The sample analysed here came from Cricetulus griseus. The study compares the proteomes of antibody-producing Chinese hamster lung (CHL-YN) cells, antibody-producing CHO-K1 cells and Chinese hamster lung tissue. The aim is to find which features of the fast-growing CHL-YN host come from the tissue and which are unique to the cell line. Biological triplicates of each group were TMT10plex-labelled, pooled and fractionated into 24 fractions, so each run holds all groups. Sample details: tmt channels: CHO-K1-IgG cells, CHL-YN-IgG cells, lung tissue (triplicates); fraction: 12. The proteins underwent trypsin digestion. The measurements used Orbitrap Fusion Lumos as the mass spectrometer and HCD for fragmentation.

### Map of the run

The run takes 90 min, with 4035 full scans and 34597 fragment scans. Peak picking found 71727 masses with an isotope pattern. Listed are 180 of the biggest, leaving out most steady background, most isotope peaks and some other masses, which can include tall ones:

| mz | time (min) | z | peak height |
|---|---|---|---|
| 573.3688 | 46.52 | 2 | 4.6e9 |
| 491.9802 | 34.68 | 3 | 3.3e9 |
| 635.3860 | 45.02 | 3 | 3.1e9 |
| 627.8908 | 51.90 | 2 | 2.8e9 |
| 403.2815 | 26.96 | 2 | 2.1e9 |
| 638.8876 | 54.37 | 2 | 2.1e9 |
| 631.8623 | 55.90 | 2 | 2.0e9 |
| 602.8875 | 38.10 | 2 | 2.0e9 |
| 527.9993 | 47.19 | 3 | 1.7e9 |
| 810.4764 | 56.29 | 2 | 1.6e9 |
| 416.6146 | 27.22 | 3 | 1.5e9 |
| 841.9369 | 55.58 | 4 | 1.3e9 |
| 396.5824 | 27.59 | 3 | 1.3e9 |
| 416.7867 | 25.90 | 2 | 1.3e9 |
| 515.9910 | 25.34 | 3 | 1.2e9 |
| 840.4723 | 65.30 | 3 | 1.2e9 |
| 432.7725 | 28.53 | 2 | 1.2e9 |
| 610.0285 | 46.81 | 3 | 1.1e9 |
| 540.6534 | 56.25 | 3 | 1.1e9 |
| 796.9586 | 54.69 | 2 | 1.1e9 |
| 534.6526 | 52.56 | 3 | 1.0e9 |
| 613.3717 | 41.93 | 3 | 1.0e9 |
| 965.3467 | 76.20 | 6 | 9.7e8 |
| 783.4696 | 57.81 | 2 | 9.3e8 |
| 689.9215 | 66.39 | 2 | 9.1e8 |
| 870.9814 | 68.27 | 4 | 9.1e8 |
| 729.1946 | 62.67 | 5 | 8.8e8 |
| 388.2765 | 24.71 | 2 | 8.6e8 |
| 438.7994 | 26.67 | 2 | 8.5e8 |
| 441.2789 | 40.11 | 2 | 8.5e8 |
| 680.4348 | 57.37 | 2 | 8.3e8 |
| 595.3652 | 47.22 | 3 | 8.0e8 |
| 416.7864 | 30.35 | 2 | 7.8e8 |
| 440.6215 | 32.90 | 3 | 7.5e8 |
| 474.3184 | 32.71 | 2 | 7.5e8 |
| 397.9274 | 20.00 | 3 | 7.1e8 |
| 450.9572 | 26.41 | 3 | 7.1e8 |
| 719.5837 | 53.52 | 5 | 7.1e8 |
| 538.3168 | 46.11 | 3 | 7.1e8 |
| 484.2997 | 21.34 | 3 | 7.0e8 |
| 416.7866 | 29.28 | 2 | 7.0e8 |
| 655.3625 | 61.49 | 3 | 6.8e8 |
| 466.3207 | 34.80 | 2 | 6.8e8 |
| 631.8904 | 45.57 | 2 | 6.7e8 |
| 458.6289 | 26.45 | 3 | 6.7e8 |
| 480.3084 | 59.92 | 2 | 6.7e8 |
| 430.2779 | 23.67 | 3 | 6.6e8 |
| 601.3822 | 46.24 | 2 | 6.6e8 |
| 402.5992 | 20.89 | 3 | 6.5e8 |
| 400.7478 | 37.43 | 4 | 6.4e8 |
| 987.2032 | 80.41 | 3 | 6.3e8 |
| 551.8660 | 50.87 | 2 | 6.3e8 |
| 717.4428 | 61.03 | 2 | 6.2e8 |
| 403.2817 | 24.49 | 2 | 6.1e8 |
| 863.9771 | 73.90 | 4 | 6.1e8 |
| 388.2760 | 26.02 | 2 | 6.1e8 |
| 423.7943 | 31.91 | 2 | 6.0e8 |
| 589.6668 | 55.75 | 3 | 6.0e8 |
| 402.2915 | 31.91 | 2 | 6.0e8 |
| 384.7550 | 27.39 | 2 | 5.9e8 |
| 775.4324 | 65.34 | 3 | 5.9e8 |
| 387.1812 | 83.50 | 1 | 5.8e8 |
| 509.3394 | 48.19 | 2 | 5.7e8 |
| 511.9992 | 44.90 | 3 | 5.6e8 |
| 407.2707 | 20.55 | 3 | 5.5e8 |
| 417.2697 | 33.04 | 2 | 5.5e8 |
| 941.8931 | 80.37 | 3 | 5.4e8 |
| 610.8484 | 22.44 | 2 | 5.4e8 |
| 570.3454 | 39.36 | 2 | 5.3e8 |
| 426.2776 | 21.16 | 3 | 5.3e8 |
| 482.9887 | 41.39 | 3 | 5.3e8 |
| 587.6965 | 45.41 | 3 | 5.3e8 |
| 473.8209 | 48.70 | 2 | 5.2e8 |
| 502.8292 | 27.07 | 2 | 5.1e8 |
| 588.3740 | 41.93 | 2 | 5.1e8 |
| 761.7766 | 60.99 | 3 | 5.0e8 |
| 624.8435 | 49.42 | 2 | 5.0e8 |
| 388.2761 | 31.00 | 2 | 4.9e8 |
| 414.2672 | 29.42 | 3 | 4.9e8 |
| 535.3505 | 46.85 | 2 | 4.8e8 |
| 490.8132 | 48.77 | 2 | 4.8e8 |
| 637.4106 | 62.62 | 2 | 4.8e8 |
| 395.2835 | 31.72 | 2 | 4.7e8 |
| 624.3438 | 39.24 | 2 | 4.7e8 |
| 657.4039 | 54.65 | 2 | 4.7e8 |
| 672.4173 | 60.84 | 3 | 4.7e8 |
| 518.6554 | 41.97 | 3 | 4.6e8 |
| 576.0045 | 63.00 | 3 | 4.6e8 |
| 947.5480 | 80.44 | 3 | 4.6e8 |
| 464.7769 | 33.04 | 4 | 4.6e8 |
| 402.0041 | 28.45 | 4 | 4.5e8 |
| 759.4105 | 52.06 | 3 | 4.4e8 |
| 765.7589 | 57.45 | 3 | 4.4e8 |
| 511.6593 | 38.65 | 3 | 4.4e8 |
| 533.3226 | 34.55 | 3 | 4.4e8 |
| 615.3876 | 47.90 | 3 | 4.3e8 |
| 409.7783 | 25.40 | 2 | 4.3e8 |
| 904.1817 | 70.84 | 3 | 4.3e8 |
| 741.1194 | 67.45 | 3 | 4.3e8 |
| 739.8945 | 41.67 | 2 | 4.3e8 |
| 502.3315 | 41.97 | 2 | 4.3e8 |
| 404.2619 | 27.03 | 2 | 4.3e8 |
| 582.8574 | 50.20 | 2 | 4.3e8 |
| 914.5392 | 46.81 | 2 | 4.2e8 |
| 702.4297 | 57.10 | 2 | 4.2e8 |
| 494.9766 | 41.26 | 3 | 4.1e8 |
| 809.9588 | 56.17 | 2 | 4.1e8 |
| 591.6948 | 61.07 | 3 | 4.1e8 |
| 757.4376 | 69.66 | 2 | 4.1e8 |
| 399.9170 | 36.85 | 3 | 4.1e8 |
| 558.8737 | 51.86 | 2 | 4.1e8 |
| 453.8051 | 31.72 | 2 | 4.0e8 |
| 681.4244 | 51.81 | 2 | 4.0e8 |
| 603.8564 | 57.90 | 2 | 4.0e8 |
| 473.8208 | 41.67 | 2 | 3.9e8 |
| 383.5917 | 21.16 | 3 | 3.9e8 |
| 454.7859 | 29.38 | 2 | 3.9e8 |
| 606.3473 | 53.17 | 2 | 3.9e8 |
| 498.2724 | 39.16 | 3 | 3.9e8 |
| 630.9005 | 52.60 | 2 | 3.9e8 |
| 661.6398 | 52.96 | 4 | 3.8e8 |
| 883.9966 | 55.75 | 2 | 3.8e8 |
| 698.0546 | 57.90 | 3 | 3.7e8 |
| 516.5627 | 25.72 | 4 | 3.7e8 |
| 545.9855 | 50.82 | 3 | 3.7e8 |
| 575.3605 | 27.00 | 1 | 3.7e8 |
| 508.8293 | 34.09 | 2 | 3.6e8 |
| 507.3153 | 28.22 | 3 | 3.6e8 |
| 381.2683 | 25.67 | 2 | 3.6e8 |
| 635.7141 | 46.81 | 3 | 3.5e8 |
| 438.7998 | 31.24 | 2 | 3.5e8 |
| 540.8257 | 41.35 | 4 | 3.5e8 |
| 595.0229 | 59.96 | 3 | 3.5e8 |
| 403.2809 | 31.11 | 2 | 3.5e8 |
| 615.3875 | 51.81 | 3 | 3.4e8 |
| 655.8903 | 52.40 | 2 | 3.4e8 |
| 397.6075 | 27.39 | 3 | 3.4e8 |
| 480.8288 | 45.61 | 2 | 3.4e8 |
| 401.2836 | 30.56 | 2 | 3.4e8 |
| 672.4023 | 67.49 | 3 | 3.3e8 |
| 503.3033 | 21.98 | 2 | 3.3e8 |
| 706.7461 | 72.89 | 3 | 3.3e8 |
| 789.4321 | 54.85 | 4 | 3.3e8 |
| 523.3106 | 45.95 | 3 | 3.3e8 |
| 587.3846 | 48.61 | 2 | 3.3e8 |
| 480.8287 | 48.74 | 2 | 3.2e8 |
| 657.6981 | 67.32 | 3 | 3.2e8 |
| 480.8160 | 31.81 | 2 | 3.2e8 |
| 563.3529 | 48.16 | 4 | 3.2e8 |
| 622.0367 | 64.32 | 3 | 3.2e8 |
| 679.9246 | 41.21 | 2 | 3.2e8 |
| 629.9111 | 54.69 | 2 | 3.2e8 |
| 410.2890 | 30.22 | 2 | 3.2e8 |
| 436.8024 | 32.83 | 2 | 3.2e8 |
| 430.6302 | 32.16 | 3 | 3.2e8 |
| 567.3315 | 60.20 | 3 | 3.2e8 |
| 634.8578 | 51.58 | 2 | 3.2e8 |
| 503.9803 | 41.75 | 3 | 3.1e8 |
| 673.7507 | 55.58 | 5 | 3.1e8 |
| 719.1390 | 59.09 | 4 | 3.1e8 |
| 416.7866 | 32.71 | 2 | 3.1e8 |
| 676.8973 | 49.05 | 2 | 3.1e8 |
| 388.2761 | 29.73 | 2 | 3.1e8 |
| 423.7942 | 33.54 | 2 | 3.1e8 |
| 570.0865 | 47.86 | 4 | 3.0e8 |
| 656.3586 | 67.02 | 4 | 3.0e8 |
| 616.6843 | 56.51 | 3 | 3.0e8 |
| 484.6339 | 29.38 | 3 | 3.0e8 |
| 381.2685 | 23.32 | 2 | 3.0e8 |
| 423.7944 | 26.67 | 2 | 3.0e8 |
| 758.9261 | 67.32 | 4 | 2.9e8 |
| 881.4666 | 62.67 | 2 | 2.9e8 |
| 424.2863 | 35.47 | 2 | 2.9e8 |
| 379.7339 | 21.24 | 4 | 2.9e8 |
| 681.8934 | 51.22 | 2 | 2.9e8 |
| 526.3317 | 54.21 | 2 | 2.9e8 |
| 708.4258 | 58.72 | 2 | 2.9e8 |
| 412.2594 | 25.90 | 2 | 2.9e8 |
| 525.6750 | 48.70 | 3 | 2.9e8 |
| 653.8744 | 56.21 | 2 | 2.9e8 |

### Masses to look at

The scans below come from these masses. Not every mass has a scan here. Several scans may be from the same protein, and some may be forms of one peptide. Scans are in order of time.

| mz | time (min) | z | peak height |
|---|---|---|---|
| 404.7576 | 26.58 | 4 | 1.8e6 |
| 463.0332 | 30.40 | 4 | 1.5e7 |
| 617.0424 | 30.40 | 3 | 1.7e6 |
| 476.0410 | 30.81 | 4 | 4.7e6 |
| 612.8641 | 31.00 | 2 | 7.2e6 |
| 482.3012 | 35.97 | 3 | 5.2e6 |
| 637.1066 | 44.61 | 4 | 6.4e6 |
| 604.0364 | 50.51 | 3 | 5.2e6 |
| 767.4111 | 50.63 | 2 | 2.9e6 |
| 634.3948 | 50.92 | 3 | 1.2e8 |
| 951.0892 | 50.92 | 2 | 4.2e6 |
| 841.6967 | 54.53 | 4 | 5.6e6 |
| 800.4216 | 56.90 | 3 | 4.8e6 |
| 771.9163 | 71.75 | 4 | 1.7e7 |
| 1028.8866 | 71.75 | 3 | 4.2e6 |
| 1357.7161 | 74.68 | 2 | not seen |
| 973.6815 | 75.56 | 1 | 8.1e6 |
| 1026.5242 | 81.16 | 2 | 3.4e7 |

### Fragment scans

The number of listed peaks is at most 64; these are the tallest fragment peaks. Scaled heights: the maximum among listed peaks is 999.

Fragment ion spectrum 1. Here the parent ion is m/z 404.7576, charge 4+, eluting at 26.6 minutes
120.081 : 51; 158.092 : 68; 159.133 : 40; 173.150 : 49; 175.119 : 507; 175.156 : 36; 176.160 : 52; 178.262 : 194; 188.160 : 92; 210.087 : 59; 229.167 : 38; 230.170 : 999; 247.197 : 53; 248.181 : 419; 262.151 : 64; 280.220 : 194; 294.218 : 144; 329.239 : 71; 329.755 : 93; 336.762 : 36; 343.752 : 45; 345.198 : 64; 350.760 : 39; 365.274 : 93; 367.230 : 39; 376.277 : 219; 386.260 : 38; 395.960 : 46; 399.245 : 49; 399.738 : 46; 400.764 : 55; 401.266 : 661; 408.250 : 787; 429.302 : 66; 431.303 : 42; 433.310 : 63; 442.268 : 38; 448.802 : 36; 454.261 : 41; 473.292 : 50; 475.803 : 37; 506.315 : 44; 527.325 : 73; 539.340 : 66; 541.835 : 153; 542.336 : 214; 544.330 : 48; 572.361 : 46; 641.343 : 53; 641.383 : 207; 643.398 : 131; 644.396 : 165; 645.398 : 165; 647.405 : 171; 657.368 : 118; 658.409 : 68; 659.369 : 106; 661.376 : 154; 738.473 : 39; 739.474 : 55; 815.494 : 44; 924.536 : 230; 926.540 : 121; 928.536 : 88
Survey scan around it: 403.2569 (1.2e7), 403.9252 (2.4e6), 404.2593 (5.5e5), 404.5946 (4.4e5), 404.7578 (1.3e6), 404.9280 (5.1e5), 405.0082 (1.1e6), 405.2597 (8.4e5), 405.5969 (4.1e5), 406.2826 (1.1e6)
Best candidate: (tmt)-K(tmt)VDPAK(tmt)DR
Certainty: secure, 98%
From: Growth arrest-specific protein 7 (Gas7, A0A9J7GCN3)
Peak labels: y1-NH3 = 158.09; y1 = 175.12; intact tag = 230.17; b1++ = 294.22; b2++ = 343.75; y5-H2O++ = 399.25; y5-NH3++ = 399.74; b3++ = 401.27; y5++ = 408.25; precursor+++ = 539.34; int(AK(tmt)D) = 544.33; int(DPAK(tmt)) = 641.38; y3 = 647.41; y5 = 815.49

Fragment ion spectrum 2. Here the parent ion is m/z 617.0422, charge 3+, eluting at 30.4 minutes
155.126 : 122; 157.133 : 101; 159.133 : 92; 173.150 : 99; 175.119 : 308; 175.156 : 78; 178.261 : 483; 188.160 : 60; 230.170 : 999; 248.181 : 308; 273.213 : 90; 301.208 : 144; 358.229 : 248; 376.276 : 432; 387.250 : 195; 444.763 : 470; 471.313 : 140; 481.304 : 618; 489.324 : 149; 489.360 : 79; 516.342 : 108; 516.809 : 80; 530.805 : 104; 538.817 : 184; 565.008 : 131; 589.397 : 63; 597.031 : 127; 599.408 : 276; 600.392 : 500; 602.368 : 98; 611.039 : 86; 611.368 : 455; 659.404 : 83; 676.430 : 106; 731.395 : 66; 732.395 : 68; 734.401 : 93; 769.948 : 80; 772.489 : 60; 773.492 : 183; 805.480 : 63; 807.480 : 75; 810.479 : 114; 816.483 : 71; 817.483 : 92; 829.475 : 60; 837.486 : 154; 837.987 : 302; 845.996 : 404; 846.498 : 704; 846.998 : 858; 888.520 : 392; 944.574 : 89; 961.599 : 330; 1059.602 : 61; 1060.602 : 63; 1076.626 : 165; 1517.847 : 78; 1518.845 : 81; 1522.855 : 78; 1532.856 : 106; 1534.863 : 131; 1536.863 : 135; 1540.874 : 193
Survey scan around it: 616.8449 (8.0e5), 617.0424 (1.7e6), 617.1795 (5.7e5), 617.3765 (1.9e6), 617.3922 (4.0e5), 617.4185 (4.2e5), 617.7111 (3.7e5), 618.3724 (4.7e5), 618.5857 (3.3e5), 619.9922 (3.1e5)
Best candidate: (tmt)-AK(tmt)DDATLSGK(tmt)R
Certainty: secure, 99%
From: Heat-and acid-stable phosphoprotein (H671_4g11474, A0A061I927)
Peak labels: y1 = 175.12; intact tag = 230.17; a1 = 273.21; b1 = 301.21; b3++ = 387.25; b4++ = 444.76; y7++ = 481.30; b6++ = 530.81; y8++ = 538.82; y3 = 589.40; precursor-H2O+++ = 611.04; precursor-NH3+++ = 611.37; y4-NH3 = 659.40; y4 = 676.43; y5-NH3 = 772.49; b3 = 773.49; b4 = 888.52; y7-NH3 = 944.57; y7 = 961.60; y8-NH3 = 1059.60; b6 = 1060.60; y8 = 1076.63

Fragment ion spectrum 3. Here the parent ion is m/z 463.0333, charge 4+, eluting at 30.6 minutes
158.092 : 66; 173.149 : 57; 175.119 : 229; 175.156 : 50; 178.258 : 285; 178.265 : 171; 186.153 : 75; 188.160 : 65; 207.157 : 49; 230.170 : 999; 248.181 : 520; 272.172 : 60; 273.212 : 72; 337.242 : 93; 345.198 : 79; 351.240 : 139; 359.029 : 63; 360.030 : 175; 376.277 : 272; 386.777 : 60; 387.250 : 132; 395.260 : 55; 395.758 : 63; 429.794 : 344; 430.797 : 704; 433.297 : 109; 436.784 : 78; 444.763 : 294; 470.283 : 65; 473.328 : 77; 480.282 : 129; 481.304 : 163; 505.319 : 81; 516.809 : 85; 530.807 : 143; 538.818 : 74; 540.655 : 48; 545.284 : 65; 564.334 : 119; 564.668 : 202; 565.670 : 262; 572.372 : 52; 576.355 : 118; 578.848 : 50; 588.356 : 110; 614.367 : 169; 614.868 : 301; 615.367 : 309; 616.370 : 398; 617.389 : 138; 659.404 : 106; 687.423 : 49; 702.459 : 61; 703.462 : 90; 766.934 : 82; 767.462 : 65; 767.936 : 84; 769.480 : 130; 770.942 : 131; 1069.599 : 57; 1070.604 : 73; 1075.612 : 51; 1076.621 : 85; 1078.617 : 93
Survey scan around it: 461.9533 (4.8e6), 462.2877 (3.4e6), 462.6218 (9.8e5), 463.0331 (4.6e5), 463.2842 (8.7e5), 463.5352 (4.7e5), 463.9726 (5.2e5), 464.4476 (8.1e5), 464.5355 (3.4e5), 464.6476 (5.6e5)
Same neutral mass as scan 2, in a different charge state and at about the same time. Recurring here: that scan's b3++, b4++, b6++, y1, y7++, y8 and y8++.
Best candidate: (tmt)-AK(tmt)DDATLSGK(tmt)R
Certainty: secure, 99%
From: Heat-and acid-stable phosphoprotein (H671_4g11474, A0A061I927)
Peak labels: y1-NH3 = 158.09; y1 = 175.12; intact tag = 230.17; a1 = 273.21; b3++ = 387.25; y5++ = 395.26; y6-H2O++ = 436.78; b4++ = 444.76; b5++ = 480.28; y7++ = 481.30; b6++ = 530.81; y8++ = 538.82; y3-NH3 = 572.37; y4-NH3 = 659.40; y8 = 1076.62

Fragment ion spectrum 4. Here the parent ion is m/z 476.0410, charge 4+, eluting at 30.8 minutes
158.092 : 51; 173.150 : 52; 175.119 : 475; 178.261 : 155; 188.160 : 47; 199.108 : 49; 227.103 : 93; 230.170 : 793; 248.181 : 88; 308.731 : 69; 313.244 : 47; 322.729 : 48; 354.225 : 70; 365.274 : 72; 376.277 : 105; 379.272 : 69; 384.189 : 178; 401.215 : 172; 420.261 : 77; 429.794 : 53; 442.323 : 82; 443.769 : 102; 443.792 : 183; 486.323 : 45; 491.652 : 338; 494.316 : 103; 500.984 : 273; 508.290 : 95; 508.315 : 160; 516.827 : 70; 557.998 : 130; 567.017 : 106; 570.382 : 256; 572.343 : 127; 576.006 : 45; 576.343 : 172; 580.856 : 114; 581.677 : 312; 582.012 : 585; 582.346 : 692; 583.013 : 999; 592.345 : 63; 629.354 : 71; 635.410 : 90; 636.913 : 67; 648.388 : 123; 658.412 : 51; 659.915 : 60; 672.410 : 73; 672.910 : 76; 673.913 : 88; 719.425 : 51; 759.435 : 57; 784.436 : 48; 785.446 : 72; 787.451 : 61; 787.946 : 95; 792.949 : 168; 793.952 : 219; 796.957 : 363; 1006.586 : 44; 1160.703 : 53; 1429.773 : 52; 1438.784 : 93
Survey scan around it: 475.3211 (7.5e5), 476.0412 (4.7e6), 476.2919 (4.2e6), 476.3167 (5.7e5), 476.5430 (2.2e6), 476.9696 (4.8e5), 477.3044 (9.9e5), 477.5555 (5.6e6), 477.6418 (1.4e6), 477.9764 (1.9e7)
Best candidate: (tmt)-GK(tmt)LEEQK(tmt)PER
Certainty: secure, 99%
From: Translationally-controlled tumor protein (Tpt1, A0A8C2MTK2)
Peak labels: y1-NH3 = 158.09; y1 = 175.12; intact tag = 230.17; b2++ = 322.73; b3++ = 379.27; y3-NH3 = 384.19; y3 = 401.22; y5++ = 443.77; b4++ = 443.79; b7+++ = 500.98; y6++ = 508.29; b5++ = 508.32; b6++ = 572.34; b9+++ = 576.34; y8++ = 629.35

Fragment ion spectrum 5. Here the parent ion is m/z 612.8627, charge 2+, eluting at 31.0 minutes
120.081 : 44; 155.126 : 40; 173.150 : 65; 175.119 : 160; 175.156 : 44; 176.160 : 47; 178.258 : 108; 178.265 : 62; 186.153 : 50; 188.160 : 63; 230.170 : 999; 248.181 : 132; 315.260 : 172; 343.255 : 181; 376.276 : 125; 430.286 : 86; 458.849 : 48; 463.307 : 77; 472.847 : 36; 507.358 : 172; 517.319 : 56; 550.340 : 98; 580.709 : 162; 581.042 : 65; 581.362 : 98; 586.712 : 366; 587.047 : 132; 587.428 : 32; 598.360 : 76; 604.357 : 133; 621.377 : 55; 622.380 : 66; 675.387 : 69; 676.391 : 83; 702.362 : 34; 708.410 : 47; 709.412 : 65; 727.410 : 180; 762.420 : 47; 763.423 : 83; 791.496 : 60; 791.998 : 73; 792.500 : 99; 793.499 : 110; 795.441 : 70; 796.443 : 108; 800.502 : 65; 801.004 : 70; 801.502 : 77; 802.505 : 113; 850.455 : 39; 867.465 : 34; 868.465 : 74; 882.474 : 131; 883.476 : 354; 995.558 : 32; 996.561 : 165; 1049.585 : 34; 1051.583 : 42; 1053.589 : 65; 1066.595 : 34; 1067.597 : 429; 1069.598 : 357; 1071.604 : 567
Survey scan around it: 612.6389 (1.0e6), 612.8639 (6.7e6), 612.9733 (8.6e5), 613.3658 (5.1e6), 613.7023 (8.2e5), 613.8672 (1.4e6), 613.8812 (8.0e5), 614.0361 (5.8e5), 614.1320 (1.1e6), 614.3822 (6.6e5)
Best candidate: (tmt)-LSSSASSK(tmt)
Certainty: secure, 99%
From: Elongation factor Ts, mitochondrial (Tsfm, G3HW62)
Peak labels: intact tag = 230.17; a1 = 315.26; b1 = 343.26; y1 = 376.28; b2 = 430.29; y2 = 463.31; b3 = 517.32; y3 = 550.34; b4 = 604.36; y4 = 621.38; b5 = 675.39; y5 = 708.41; b6 = 762.42; y6 = 795.44; y7 = 882.47

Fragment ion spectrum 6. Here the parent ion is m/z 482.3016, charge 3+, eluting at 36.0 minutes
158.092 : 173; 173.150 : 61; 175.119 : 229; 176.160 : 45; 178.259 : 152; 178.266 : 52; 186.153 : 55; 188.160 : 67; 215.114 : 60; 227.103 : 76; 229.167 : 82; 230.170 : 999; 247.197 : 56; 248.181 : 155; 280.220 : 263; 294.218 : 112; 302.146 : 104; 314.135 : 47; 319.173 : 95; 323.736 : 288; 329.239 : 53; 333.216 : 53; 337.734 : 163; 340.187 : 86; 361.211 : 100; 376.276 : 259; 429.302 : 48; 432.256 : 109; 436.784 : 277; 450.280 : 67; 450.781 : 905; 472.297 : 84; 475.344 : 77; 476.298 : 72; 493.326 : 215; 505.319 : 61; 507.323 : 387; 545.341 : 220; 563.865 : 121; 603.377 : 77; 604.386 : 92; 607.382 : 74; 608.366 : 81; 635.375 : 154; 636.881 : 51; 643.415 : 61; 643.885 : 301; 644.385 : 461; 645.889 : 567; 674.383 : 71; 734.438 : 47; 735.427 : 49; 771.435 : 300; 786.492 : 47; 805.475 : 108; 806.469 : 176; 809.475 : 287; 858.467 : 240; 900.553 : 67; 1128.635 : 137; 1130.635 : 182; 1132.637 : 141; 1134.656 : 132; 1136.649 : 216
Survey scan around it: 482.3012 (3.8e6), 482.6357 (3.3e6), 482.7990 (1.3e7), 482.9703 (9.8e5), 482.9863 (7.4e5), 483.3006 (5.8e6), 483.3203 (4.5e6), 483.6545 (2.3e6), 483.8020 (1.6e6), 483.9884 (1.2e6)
Best candidate: (tmt)-K(tmt)SPEIISGR
Certainty: secure, 99%
From: Mitochondrial pyruvate carrier (Mpc1, A0A8C2N5L4)
Peak labels: y1-NH3 = 158.09; y1 = 175.12; y2-NH3 = 215.11; intact tag = 230.17; b1++ = 294.22; y3-NH3 = 302.15; int(SPE) = 314.14; y3 = 319.17; b2++ = 337.73; int(PEI) = 340.19; y4 = 432.26; b4++ = 450.78; precursor-H2O+++ = 476.30; b5++ = 507.32; y5 = 545.34; b6++ = 563.87; b7++ = 607.38; y6 = 674.38; y7 = 771.44; y8 = 858.47; b4 = 900.55

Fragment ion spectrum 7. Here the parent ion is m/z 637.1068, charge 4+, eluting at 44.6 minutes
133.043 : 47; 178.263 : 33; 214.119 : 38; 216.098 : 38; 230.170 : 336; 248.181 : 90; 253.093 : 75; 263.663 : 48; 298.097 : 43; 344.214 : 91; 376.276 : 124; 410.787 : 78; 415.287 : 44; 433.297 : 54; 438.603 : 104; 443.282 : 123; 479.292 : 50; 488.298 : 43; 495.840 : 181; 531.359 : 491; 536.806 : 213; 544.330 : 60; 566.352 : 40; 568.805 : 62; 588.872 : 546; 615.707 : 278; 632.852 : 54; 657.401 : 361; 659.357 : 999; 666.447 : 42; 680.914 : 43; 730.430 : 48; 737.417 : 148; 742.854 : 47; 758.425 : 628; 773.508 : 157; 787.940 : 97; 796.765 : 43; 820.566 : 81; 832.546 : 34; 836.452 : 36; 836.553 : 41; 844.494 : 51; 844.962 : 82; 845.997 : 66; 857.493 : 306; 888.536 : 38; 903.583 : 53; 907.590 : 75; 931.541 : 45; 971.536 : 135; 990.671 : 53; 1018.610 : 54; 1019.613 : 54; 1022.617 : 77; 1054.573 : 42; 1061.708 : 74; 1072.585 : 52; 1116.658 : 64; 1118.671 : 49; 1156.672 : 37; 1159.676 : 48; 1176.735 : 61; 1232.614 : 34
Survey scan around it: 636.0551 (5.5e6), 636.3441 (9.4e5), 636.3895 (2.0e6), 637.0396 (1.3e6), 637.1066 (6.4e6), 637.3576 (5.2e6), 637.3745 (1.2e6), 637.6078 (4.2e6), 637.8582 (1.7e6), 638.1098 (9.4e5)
Best candidate: (tmt)-NVTDVVNTC(cam)HDAGISK(tmt)K(tmt)
Certainty: secure, 99%
From: RNA-splicing ligase RtcB homolog (Rtcb, A0A061IPK2)
Peak labels: imm C(cam) = 133.04; int(VN) = 214.12; int(NT) = 216.10; intact tag = 230.17; int(HD) = 253.09; int(C(cam)H) = 298.10; b1 = 344.21; y1 = 376.28; y3++ = 410.79; a2 = 415.29; y8+++ = 438.60; b2 = 443.28; y5++ = 495.84; y6++ = 531.36; b3 = 544.33; y7++ = 588.87; precursor-NH3++++ = 632.85; y8++ = 657.40; b4 = 659.36; a5 = 730.43; y9++ = 737.42; b11++ = 742.85; b5 = 758.43; y10++ = 787.94; y3 = 820.57; y11-NH3++ = 836.45; y11++ = 844.96; b6 = 857.49; b7 = 971.54; y5 = 990.67; b8-H2O = 1054.57; y6 = 1061.71; b8 = 1072.59; y7 = 1176.74; b9 = 1232.61

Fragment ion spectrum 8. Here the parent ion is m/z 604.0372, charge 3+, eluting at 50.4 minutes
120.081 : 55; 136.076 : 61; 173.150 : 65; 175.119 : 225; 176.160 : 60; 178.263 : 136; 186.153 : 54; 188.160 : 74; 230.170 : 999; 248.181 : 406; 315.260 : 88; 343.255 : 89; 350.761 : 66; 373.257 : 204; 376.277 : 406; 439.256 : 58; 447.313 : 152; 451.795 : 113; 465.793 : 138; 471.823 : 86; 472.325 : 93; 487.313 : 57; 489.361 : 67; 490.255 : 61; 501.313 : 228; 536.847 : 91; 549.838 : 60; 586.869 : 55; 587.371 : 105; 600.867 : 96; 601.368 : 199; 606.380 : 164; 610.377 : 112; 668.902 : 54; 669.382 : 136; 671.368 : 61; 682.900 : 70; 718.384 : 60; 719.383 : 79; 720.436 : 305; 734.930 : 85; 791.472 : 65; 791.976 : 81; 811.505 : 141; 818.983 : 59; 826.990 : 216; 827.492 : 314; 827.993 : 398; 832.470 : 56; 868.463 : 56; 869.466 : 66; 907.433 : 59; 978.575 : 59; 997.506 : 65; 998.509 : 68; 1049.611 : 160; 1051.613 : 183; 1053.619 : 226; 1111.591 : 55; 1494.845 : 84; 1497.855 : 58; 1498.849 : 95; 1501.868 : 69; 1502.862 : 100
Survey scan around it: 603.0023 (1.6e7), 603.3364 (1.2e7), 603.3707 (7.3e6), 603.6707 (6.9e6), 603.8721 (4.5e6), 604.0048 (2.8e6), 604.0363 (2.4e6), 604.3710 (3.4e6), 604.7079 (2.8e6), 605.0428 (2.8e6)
Best candidate: (tmt)-IK(tmt)IEEEYAK(tmt)
Certainty: secure, 99%
From: Growth arrest-specific protein 7 (Gas7, A0A9J7GCN3)
Peak labels: imm Y = 136.08; intact tag = 230.17; a1 = 315.26; b1 = 343.26; b2++ = 350.76; y1 = 376.28; y2 = 447.31; b4++ = 471.82; b4++ iso1 = 472.33; y6-H2O++ = 490.26; b6++ = 600.87; y3 = 610.38; y5 = 868.46; y6 = 997.51; y6 iso1 = 998.51

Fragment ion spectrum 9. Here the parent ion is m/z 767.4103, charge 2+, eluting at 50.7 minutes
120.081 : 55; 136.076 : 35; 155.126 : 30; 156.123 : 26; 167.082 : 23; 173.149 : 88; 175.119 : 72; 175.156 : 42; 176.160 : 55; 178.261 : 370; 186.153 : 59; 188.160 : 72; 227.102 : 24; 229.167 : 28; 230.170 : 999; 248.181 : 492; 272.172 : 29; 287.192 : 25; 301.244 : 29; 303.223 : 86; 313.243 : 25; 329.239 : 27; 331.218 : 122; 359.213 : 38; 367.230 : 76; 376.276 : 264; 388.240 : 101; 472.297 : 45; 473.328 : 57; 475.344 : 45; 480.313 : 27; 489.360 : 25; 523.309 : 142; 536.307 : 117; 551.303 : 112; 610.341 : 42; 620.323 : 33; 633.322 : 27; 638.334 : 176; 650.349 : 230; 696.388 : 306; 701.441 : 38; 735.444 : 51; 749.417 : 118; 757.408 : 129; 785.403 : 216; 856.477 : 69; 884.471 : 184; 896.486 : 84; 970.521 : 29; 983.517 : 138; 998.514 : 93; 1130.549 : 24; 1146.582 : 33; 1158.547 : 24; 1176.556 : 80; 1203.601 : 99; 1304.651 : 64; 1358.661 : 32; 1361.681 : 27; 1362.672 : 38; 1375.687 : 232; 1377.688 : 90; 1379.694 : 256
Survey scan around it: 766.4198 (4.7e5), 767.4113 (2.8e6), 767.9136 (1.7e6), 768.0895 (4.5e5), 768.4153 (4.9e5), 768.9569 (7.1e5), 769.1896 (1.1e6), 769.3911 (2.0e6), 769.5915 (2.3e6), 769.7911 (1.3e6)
Best candidate: (tmt)-TGYSFVNC(cam)K(tmt)
Certainty: secure, 99%
From: Elongation factor Ts, mitochondrial (Tsfm, G3HW62)
Peak labels: imm F = 120.08; imm Y = 136.08; intact tag = 230.17; a1 = 303.22; b1 = 331.22; y1 = 376.28; b2 = 388.24; a3 = 523.31; y2 = 536.31; b3 = 551.30; a4 = 610.34; b4-H2O = 620.32; y3-NH3 = 633.32; b4 = 638.33; y3 = 650.35; y4 = 749.42; a5 = 757.41; b5 = 785.40; a6 = 856.48; b6 = 884.47; y5 = 896.49; a7 = 970.52; y6 = 983.52; b7 = 998.51; a8 = 1130.55; y7 = 1146.58; b8 = 1158.55; y8 = 1203.60

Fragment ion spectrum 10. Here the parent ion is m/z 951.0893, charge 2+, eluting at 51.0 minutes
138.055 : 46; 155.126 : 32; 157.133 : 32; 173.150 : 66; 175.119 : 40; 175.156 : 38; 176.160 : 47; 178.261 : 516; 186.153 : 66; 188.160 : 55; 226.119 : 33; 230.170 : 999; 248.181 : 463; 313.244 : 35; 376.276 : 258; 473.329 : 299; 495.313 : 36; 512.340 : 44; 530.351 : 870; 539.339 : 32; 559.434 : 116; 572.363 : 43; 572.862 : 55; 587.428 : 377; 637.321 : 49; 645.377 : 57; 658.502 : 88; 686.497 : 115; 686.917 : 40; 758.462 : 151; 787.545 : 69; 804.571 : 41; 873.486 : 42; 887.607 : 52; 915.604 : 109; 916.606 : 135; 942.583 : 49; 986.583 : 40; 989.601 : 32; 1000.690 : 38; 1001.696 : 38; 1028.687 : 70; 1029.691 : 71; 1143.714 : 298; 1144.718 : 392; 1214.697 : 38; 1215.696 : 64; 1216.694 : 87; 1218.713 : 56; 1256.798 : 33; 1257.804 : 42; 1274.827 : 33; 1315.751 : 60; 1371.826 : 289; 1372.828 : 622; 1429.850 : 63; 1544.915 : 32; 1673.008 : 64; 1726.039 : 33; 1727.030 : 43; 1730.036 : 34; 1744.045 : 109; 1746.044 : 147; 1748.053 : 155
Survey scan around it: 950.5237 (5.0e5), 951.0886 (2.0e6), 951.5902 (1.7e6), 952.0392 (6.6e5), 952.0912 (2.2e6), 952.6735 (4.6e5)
Best candidate: (tmt)-K(tmt)VTQLDLDGPK(tmt)
Certainty: secure, 99%
From: Heat-and acid-stable phosphoprotein (H671_4g11474, A0A061I927)
Peak labels: intact tag = 230.17; y1 = 376.28; y2 = 473.33; y3-H2O = 512.34; y3 = 530.35; a1 = 559.43; b6++ = 572.36; b6++ iso1 = 572.86; b1 = 587.43; y4 = 645.38; a2 = 658.50; b2 = 686.50; y5 = 758.46; b3 = 787.55; y6 = 873.49; a4 = 887.61; b4 = 915.60; precursor-NH3++ = 942.58; a5 = 1000.69; a5 iso1 = 1001.70; b5 = 1028.69; b5 iso1 = 1029.69; b6 = 1143.71; b6 iso1 = 1144.72; b7 = 1256.80; b7 iso1 = 1257.80; b8 = 1371.83

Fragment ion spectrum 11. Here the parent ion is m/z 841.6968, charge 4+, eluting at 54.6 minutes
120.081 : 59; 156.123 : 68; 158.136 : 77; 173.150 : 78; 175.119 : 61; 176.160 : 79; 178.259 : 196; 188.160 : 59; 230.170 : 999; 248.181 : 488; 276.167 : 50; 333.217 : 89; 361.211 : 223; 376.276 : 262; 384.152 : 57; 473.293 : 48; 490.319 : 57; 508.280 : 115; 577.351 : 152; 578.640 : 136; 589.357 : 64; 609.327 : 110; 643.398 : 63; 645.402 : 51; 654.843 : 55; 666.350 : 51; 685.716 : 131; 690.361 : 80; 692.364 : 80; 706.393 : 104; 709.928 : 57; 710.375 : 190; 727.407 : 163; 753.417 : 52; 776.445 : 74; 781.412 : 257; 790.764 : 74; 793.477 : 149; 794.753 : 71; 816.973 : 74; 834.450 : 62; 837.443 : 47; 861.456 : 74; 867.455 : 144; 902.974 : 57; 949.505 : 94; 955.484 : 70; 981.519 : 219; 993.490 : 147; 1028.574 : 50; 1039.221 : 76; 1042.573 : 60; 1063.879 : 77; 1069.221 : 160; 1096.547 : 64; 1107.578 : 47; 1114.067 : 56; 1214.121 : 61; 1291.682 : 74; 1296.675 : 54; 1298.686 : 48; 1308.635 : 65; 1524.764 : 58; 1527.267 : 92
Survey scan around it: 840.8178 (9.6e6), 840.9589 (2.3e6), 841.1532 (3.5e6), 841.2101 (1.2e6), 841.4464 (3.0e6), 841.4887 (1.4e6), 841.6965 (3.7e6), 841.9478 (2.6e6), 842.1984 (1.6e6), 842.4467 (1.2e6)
Best candidate: (tmt)-MFTTAPDTVDK(tmt)EDK(tmt)DFQESNK(tmt) isolated at M+1
Certainty: secure, 99%
From: Ceruloplasmin (I79_016988, G3I0U6)
Peak labels: imm F = 120.08; intact tag = 230.17; a1 = 333.22; b1 = 361.21; y1 = 376.28; y2-NH3 = 473.29; y2 = 490.32; b2 = 508.28; y3 = 577.35; b3 = 609.33; y11+++ = 685.72; b4-H2O = 692.36; y4 = 706.39; b4 = 710.38; y8++ = 727.41; a5 = 753.42; b5 = 781.41; y14+++ = 790.76; b15+++ = 794.75; y5 = 834.45; y16+++ = 861.46; b13++ = 955.48; y6 = 981.52; b7 = 993.49; y7 = 1096.55; y16++ = 1291.68; b10 = 1308.64

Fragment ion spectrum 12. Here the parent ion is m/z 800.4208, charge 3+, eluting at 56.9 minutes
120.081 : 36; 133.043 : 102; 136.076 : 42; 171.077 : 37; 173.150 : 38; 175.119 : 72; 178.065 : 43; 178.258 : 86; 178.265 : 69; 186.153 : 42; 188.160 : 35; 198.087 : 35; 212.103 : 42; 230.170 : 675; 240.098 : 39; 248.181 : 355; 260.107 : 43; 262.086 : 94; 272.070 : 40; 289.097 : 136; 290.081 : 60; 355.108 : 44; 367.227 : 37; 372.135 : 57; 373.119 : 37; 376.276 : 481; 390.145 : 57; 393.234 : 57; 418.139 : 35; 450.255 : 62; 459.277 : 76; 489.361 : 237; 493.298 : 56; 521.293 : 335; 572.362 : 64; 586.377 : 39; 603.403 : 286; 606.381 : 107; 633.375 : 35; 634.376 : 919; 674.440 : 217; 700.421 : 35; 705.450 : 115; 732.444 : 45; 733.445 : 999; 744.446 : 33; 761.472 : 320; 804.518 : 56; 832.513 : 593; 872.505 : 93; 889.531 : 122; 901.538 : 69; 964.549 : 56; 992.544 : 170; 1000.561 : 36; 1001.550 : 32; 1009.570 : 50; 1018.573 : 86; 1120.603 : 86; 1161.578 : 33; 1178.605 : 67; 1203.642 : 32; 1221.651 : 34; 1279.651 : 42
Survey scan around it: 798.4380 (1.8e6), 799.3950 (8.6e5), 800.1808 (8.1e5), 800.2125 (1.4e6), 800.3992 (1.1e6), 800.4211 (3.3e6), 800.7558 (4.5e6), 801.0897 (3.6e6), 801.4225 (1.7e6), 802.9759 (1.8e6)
Best candidate: (tmt)-YGALVVC(cam)QTC(cam)EQSANLK(tmt)
Certainty: secure, 99%
From: Elongation factor Ts, mitochondrial (Tsfm, G3HW62)
Peak labels: imm C(cam) = 133.04; imm Y = 136.08; intact tag = 230.17; int(VC(cam)) = 260.11; int(TC(cam)) = 262.09; int(C(cam)E-H2O) = 272.07; int(C(cam)Q) = 289.10; int(C(cam)E) = 290.08; int(C(cam)QT-H2O) = 372.14; y1 = 376.28; int(C(cam)QT) = 390.15; b1 = 393.23; int(C(cam)EQ) = 418.14; b2 = 450.26; y2 = 489.36; a3 = 493.30; b3 = 521.29; y3-NH3 = 586.38; y3 = 603.40; a4 = 606.38; b4 = 634.38; y4 = 674.44; a5 = 705.45; b5 = 733.45; y5-NH3 = 744.45; y5 = 761.47; a6 = 804.52; b6 = 832.51; y6-NH3 = 872.51; y6 = 889.53; a7 = 964.55; b7 = 992.54; y7-H2O = 1000.56; y7-NH3 = 1001.55; y7 = 1018.57; b8 = 1120.60; y8-NH3 = 1161.58; y8 = 1178.61; b9-H2O = 1203.64; b9 = 1221.65; y9 = 1279.65

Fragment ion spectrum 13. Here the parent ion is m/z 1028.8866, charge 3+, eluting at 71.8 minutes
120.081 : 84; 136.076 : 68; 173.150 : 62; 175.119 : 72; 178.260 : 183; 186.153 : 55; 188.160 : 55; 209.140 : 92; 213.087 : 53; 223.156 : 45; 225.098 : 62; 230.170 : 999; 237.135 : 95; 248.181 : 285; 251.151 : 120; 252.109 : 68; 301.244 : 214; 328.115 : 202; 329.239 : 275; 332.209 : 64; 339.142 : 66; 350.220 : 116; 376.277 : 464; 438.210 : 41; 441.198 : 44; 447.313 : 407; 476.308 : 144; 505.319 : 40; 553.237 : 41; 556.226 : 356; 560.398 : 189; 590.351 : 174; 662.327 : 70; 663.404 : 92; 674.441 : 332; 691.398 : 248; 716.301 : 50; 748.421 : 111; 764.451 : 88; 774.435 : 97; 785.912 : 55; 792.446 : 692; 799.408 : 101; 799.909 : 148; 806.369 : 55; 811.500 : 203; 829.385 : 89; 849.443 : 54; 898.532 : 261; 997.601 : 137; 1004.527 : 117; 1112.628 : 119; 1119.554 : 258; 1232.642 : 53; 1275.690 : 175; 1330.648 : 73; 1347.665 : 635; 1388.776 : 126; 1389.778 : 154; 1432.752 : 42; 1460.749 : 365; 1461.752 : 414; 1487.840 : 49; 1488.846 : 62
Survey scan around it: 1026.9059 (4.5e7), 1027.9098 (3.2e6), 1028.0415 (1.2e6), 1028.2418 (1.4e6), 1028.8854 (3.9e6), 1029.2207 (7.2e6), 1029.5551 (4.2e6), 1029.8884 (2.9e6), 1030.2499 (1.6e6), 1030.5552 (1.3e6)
Best candidate: (tmt)-VFNTTPDDLDLHVIYDVSHNIAK(tmt)
Certainty: secure, 99%
From: RNA-splicing ligase RtcB homolog (Rtcb, A0A061IPK2)
Peak labels: imm F = 120.08; imm Y = 136.08; int(HV-CO) = 209.14; int(PD) = 213.09; int(LH-CO) = 223.16; int(SH) = 225.10; intact tag = 230.17; int(HV) = 237.14; int(LH) = 251.15; int(HN) = 252.11; a1 = 301.24; int(PDD) = 328.12; b1 = 329.24; int(SHN) = 339.14; int(LHV) = 350.22; y1 = 376.28; int(VSHN) = 438.21; int(PDDL) = 441.20; y2 = 447.31; b2 = 476.31; int(PDDLD) = 556.23; y3 = 560.40; b3 = 590.35; a4 = 663.40; y4 = 674.44; b4 = 691.40; a5 = 764.45; b5-H2O = 774.44; b5 = 792.45; b12++ = 799.41; b12++ iso1 = 799.91; y5 = 811.50; y6 = 898.53; y7 = 997.60; b7 = 1004.53; y8 = 1112.63; b8 = 1119.55; b9 = 1232.64; y9 = 1275.69; b10-NH3 = 1330.65; b10 = 1347.67; y10 = 1388.78; y10 iso1 = 1389.78; a11 = 1432.75; b11 = 1460.75; b11 iso1 = 1461.75; y11 = 1487.84; y11 iso1 = 1488.85

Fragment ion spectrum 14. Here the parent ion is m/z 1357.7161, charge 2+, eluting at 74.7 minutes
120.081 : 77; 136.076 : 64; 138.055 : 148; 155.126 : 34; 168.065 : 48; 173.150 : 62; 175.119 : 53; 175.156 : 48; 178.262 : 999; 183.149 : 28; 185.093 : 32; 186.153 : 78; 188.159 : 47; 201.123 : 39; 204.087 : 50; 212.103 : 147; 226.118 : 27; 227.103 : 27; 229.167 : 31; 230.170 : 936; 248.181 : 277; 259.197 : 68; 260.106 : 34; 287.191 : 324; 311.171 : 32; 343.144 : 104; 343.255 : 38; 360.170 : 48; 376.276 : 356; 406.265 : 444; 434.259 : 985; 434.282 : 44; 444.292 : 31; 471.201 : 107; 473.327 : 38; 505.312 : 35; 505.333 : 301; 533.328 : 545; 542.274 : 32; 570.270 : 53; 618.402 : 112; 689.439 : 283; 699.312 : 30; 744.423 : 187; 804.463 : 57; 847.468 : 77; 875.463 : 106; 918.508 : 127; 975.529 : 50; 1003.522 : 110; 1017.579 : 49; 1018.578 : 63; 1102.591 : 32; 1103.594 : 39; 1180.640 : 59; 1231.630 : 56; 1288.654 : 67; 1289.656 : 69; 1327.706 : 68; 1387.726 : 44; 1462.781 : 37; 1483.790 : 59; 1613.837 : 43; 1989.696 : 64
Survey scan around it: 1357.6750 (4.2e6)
Best candidate: (tmt)-GFVPNMQVEGVFYVNDALEK(tmt)
Certainty: secure, 99%
From: RNA-splicing ligase RtcB homolog (Rtcb, A0A061IPK2)
Peak labels: imm F = 120.08; imm Y = 136.08; int(PN) = 212.10; intact tag = 230.17; a1 = 259.20; int(MQ) = 260.11; b1 = 287.19; int(VPN) = 311.17; int(PNM) = 343.14; y1 = 376.28; a2 = 406.27; b2 = 434.26; int(PNMQ) = 471.20; y2 = 505.31; a3 = 505.33; b3 = 533.33; int(PNMQV) = 570.27; y3 = 618.40; y4 = 689.44; int(PNMQVE) = 699.31; b5 = 744.42; y5 = 804.46; a6 = 847.47; b6 = 875.46; y6 = 918.51; a7 = 975.53; b7 = 1003.52; y7 = 1017.58; y7 iso1 = 1018.58; b8 = 1102.59; b8 iso1 = 1103.59; y8 = 1180.64; b9 = 1231.63; b10 = 1288.65; b10 iso1 = 1289.66; y9 = 1327.71; b11 = 1387.73; y11 = 1483.79

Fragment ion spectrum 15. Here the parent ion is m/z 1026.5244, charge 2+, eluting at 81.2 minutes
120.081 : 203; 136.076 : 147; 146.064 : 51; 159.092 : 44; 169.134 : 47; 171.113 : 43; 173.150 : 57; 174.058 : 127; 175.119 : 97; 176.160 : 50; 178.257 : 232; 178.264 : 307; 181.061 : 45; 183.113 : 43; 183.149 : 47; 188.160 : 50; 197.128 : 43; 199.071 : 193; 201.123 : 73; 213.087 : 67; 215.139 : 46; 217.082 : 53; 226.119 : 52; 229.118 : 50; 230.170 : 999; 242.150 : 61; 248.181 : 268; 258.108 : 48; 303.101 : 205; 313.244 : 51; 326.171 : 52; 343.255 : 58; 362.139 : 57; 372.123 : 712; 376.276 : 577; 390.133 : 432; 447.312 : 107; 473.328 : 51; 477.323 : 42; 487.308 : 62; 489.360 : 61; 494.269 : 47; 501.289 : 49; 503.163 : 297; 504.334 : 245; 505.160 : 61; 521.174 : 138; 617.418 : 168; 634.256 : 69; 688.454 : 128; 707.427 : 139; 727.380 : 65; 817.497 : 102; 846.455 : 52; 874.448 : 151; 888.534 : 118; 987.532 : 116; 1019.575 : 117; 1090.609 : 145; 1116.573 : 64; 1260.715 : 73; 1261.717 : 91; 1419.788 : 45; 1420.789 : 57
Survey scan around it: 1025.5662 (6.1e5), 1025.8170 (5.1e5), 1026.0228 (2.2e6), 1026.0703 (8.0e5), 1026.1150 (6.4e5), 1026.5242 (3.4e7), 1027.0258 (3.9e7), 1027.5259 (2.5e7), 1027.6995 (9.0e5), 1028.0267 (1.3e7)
Best candidate: (ac)-MESMLSAGIAMAEALQK(tmt)
Certainty: secure, 99%
From: Glucose-6-phosphatase (G6pc3, G3HLJ2)
Peak labels: a1 = 146.06; int(GI) = 171.11; b1 = 174.06; int(LS-H2O) = 183.11; int(ES-H2O) = 199.07; int(LS) = 201.12; int(ES) = 217.08; intact tag = 230.17; int(LQ) = 242.15; b2 = 303.10; a3 = 362.14; b3-H2O = 372.12; y1 = 376.28; b3 = 390.13; y2-NH3 = 487.31; b4-H2O = 503.16; y2 = 504.33; b4 = 521.17; y3 = 617.42; b5 = 634.26; y4 = 688.45; y5 = 817.50; y6 = 888.53; y7 = 1019.58; y8 = 1090.61; y10 = 1260.72; y10 iso1 = 1261.72

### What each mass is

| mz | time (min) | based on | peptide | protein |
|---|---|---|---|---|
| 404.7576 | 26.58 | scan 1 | (tmt)-K(tmt)VDPAK(tmt)DR | Gas7 |
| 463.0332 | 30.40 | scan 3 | (tmt)-AK(tmt)DDATLSGK(tmt)R | Heat-and acid-stable phosphoprotein (A0A061I927) |
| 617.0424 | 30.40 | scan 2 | (tmt)-AK(tmt)DDATLSGK(tmt)R | Heat-and acid-stable phosphoprotein (A0A061I927) |
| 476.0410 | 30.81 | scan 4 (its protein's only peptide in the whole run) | (tmt)-GK(tmt)LEEQK(tmt)PER | Tpt1 (rests on one peptide) |
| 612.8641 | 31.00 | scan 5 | (tmt)-LSSSASSK(tmt) | Tsfm |
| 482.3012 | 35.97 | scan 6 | (tmt)-K(tmt)SPEIISGR | Mpc1 |
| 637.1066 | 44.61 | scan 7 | (tmt)-NVTDVVNTC(cam)HDAGISK(tmt)K(tmt) | Rtcb |
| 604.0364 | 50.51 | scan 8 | (tmt)-IK(tmt)IEEEYAK(tmt) | Gas7 |
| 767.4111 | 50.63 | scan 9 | (tmt)-TGYSFVNC(cam)K(tmt) | Tsfm |
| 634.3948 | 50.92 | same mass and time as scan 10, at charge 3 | (tmt)-K(tmt)VTQLDLDGPK(tmt) | Heat-and acid-stable phosphoprotein (A0A061I927) |
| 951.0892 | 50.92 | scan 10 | (tmt)-K(tmt)VTQLDLDGPK(tmt) | Heat-and acid-stable phosphoprotein (A0A061I927) |
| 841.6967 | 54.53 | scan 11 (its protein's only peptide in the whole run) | (tmt)-MFTTAPDTVDK(tmt)EDK(tmt)DFQESNK(tmt) isolated at M+1 | Ceruloplasmin (G3I0U6) (rests on one peptide) |
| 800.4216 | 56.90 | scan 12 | (tmt)-YGALVVC(cam)QTC(cam)EQSANLK(tmt) | Tsfm |
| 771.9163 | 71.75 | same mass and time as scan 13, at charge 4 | (tmt)-VFNTTPDDLDLHVIYDVSHNIAK(tmt) | Rtcb |
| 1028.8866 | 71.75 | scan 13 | (tmt)-VFNTTPDDLDLHVIYDVSHNIAK(tmt) | Rtcb |
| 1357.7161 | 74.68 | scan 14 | (tmt)-GFVPNMQVEGVFYVNDALEK(tmt) | Rtcb |
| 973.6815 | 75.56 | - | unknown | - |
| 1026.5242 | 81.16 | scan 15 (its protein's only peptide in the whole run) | (ac)-MESMLSAGIAMAEALQK(tmt) | G6pc3 (rests on one peptide) |

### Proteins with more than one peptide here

- Scans 1 and 8: 2 peptides of Growth arrest-specific protein 7 (Gas7, A0A9J7GCN3). These scans cover residues 245-253 and 450-457 of its 476 residues.
- Scans 2, 3 and 10: 2 peptides of Heat-and acid-stable phosphoprotein (H671_4g11474, A0A061I927). These scans cover residues 115-125 and 183-193 of its 201 residues.
- Scans 5, 9 and 12: 3 peptides of Elongation factor Ts, mitochondrial (Tsfm, G3HW62). These scans cover residues 39-46, 56-64 and 233-249 of its 326 residues.
- Scans 7, 13 and 14: 3 peptides of RNA-splicing ligase RtcB homolog (Rtcb, A0A061IPK2). These scans cover residues 25-44, 335-357 and 477-493 of its 505 residues.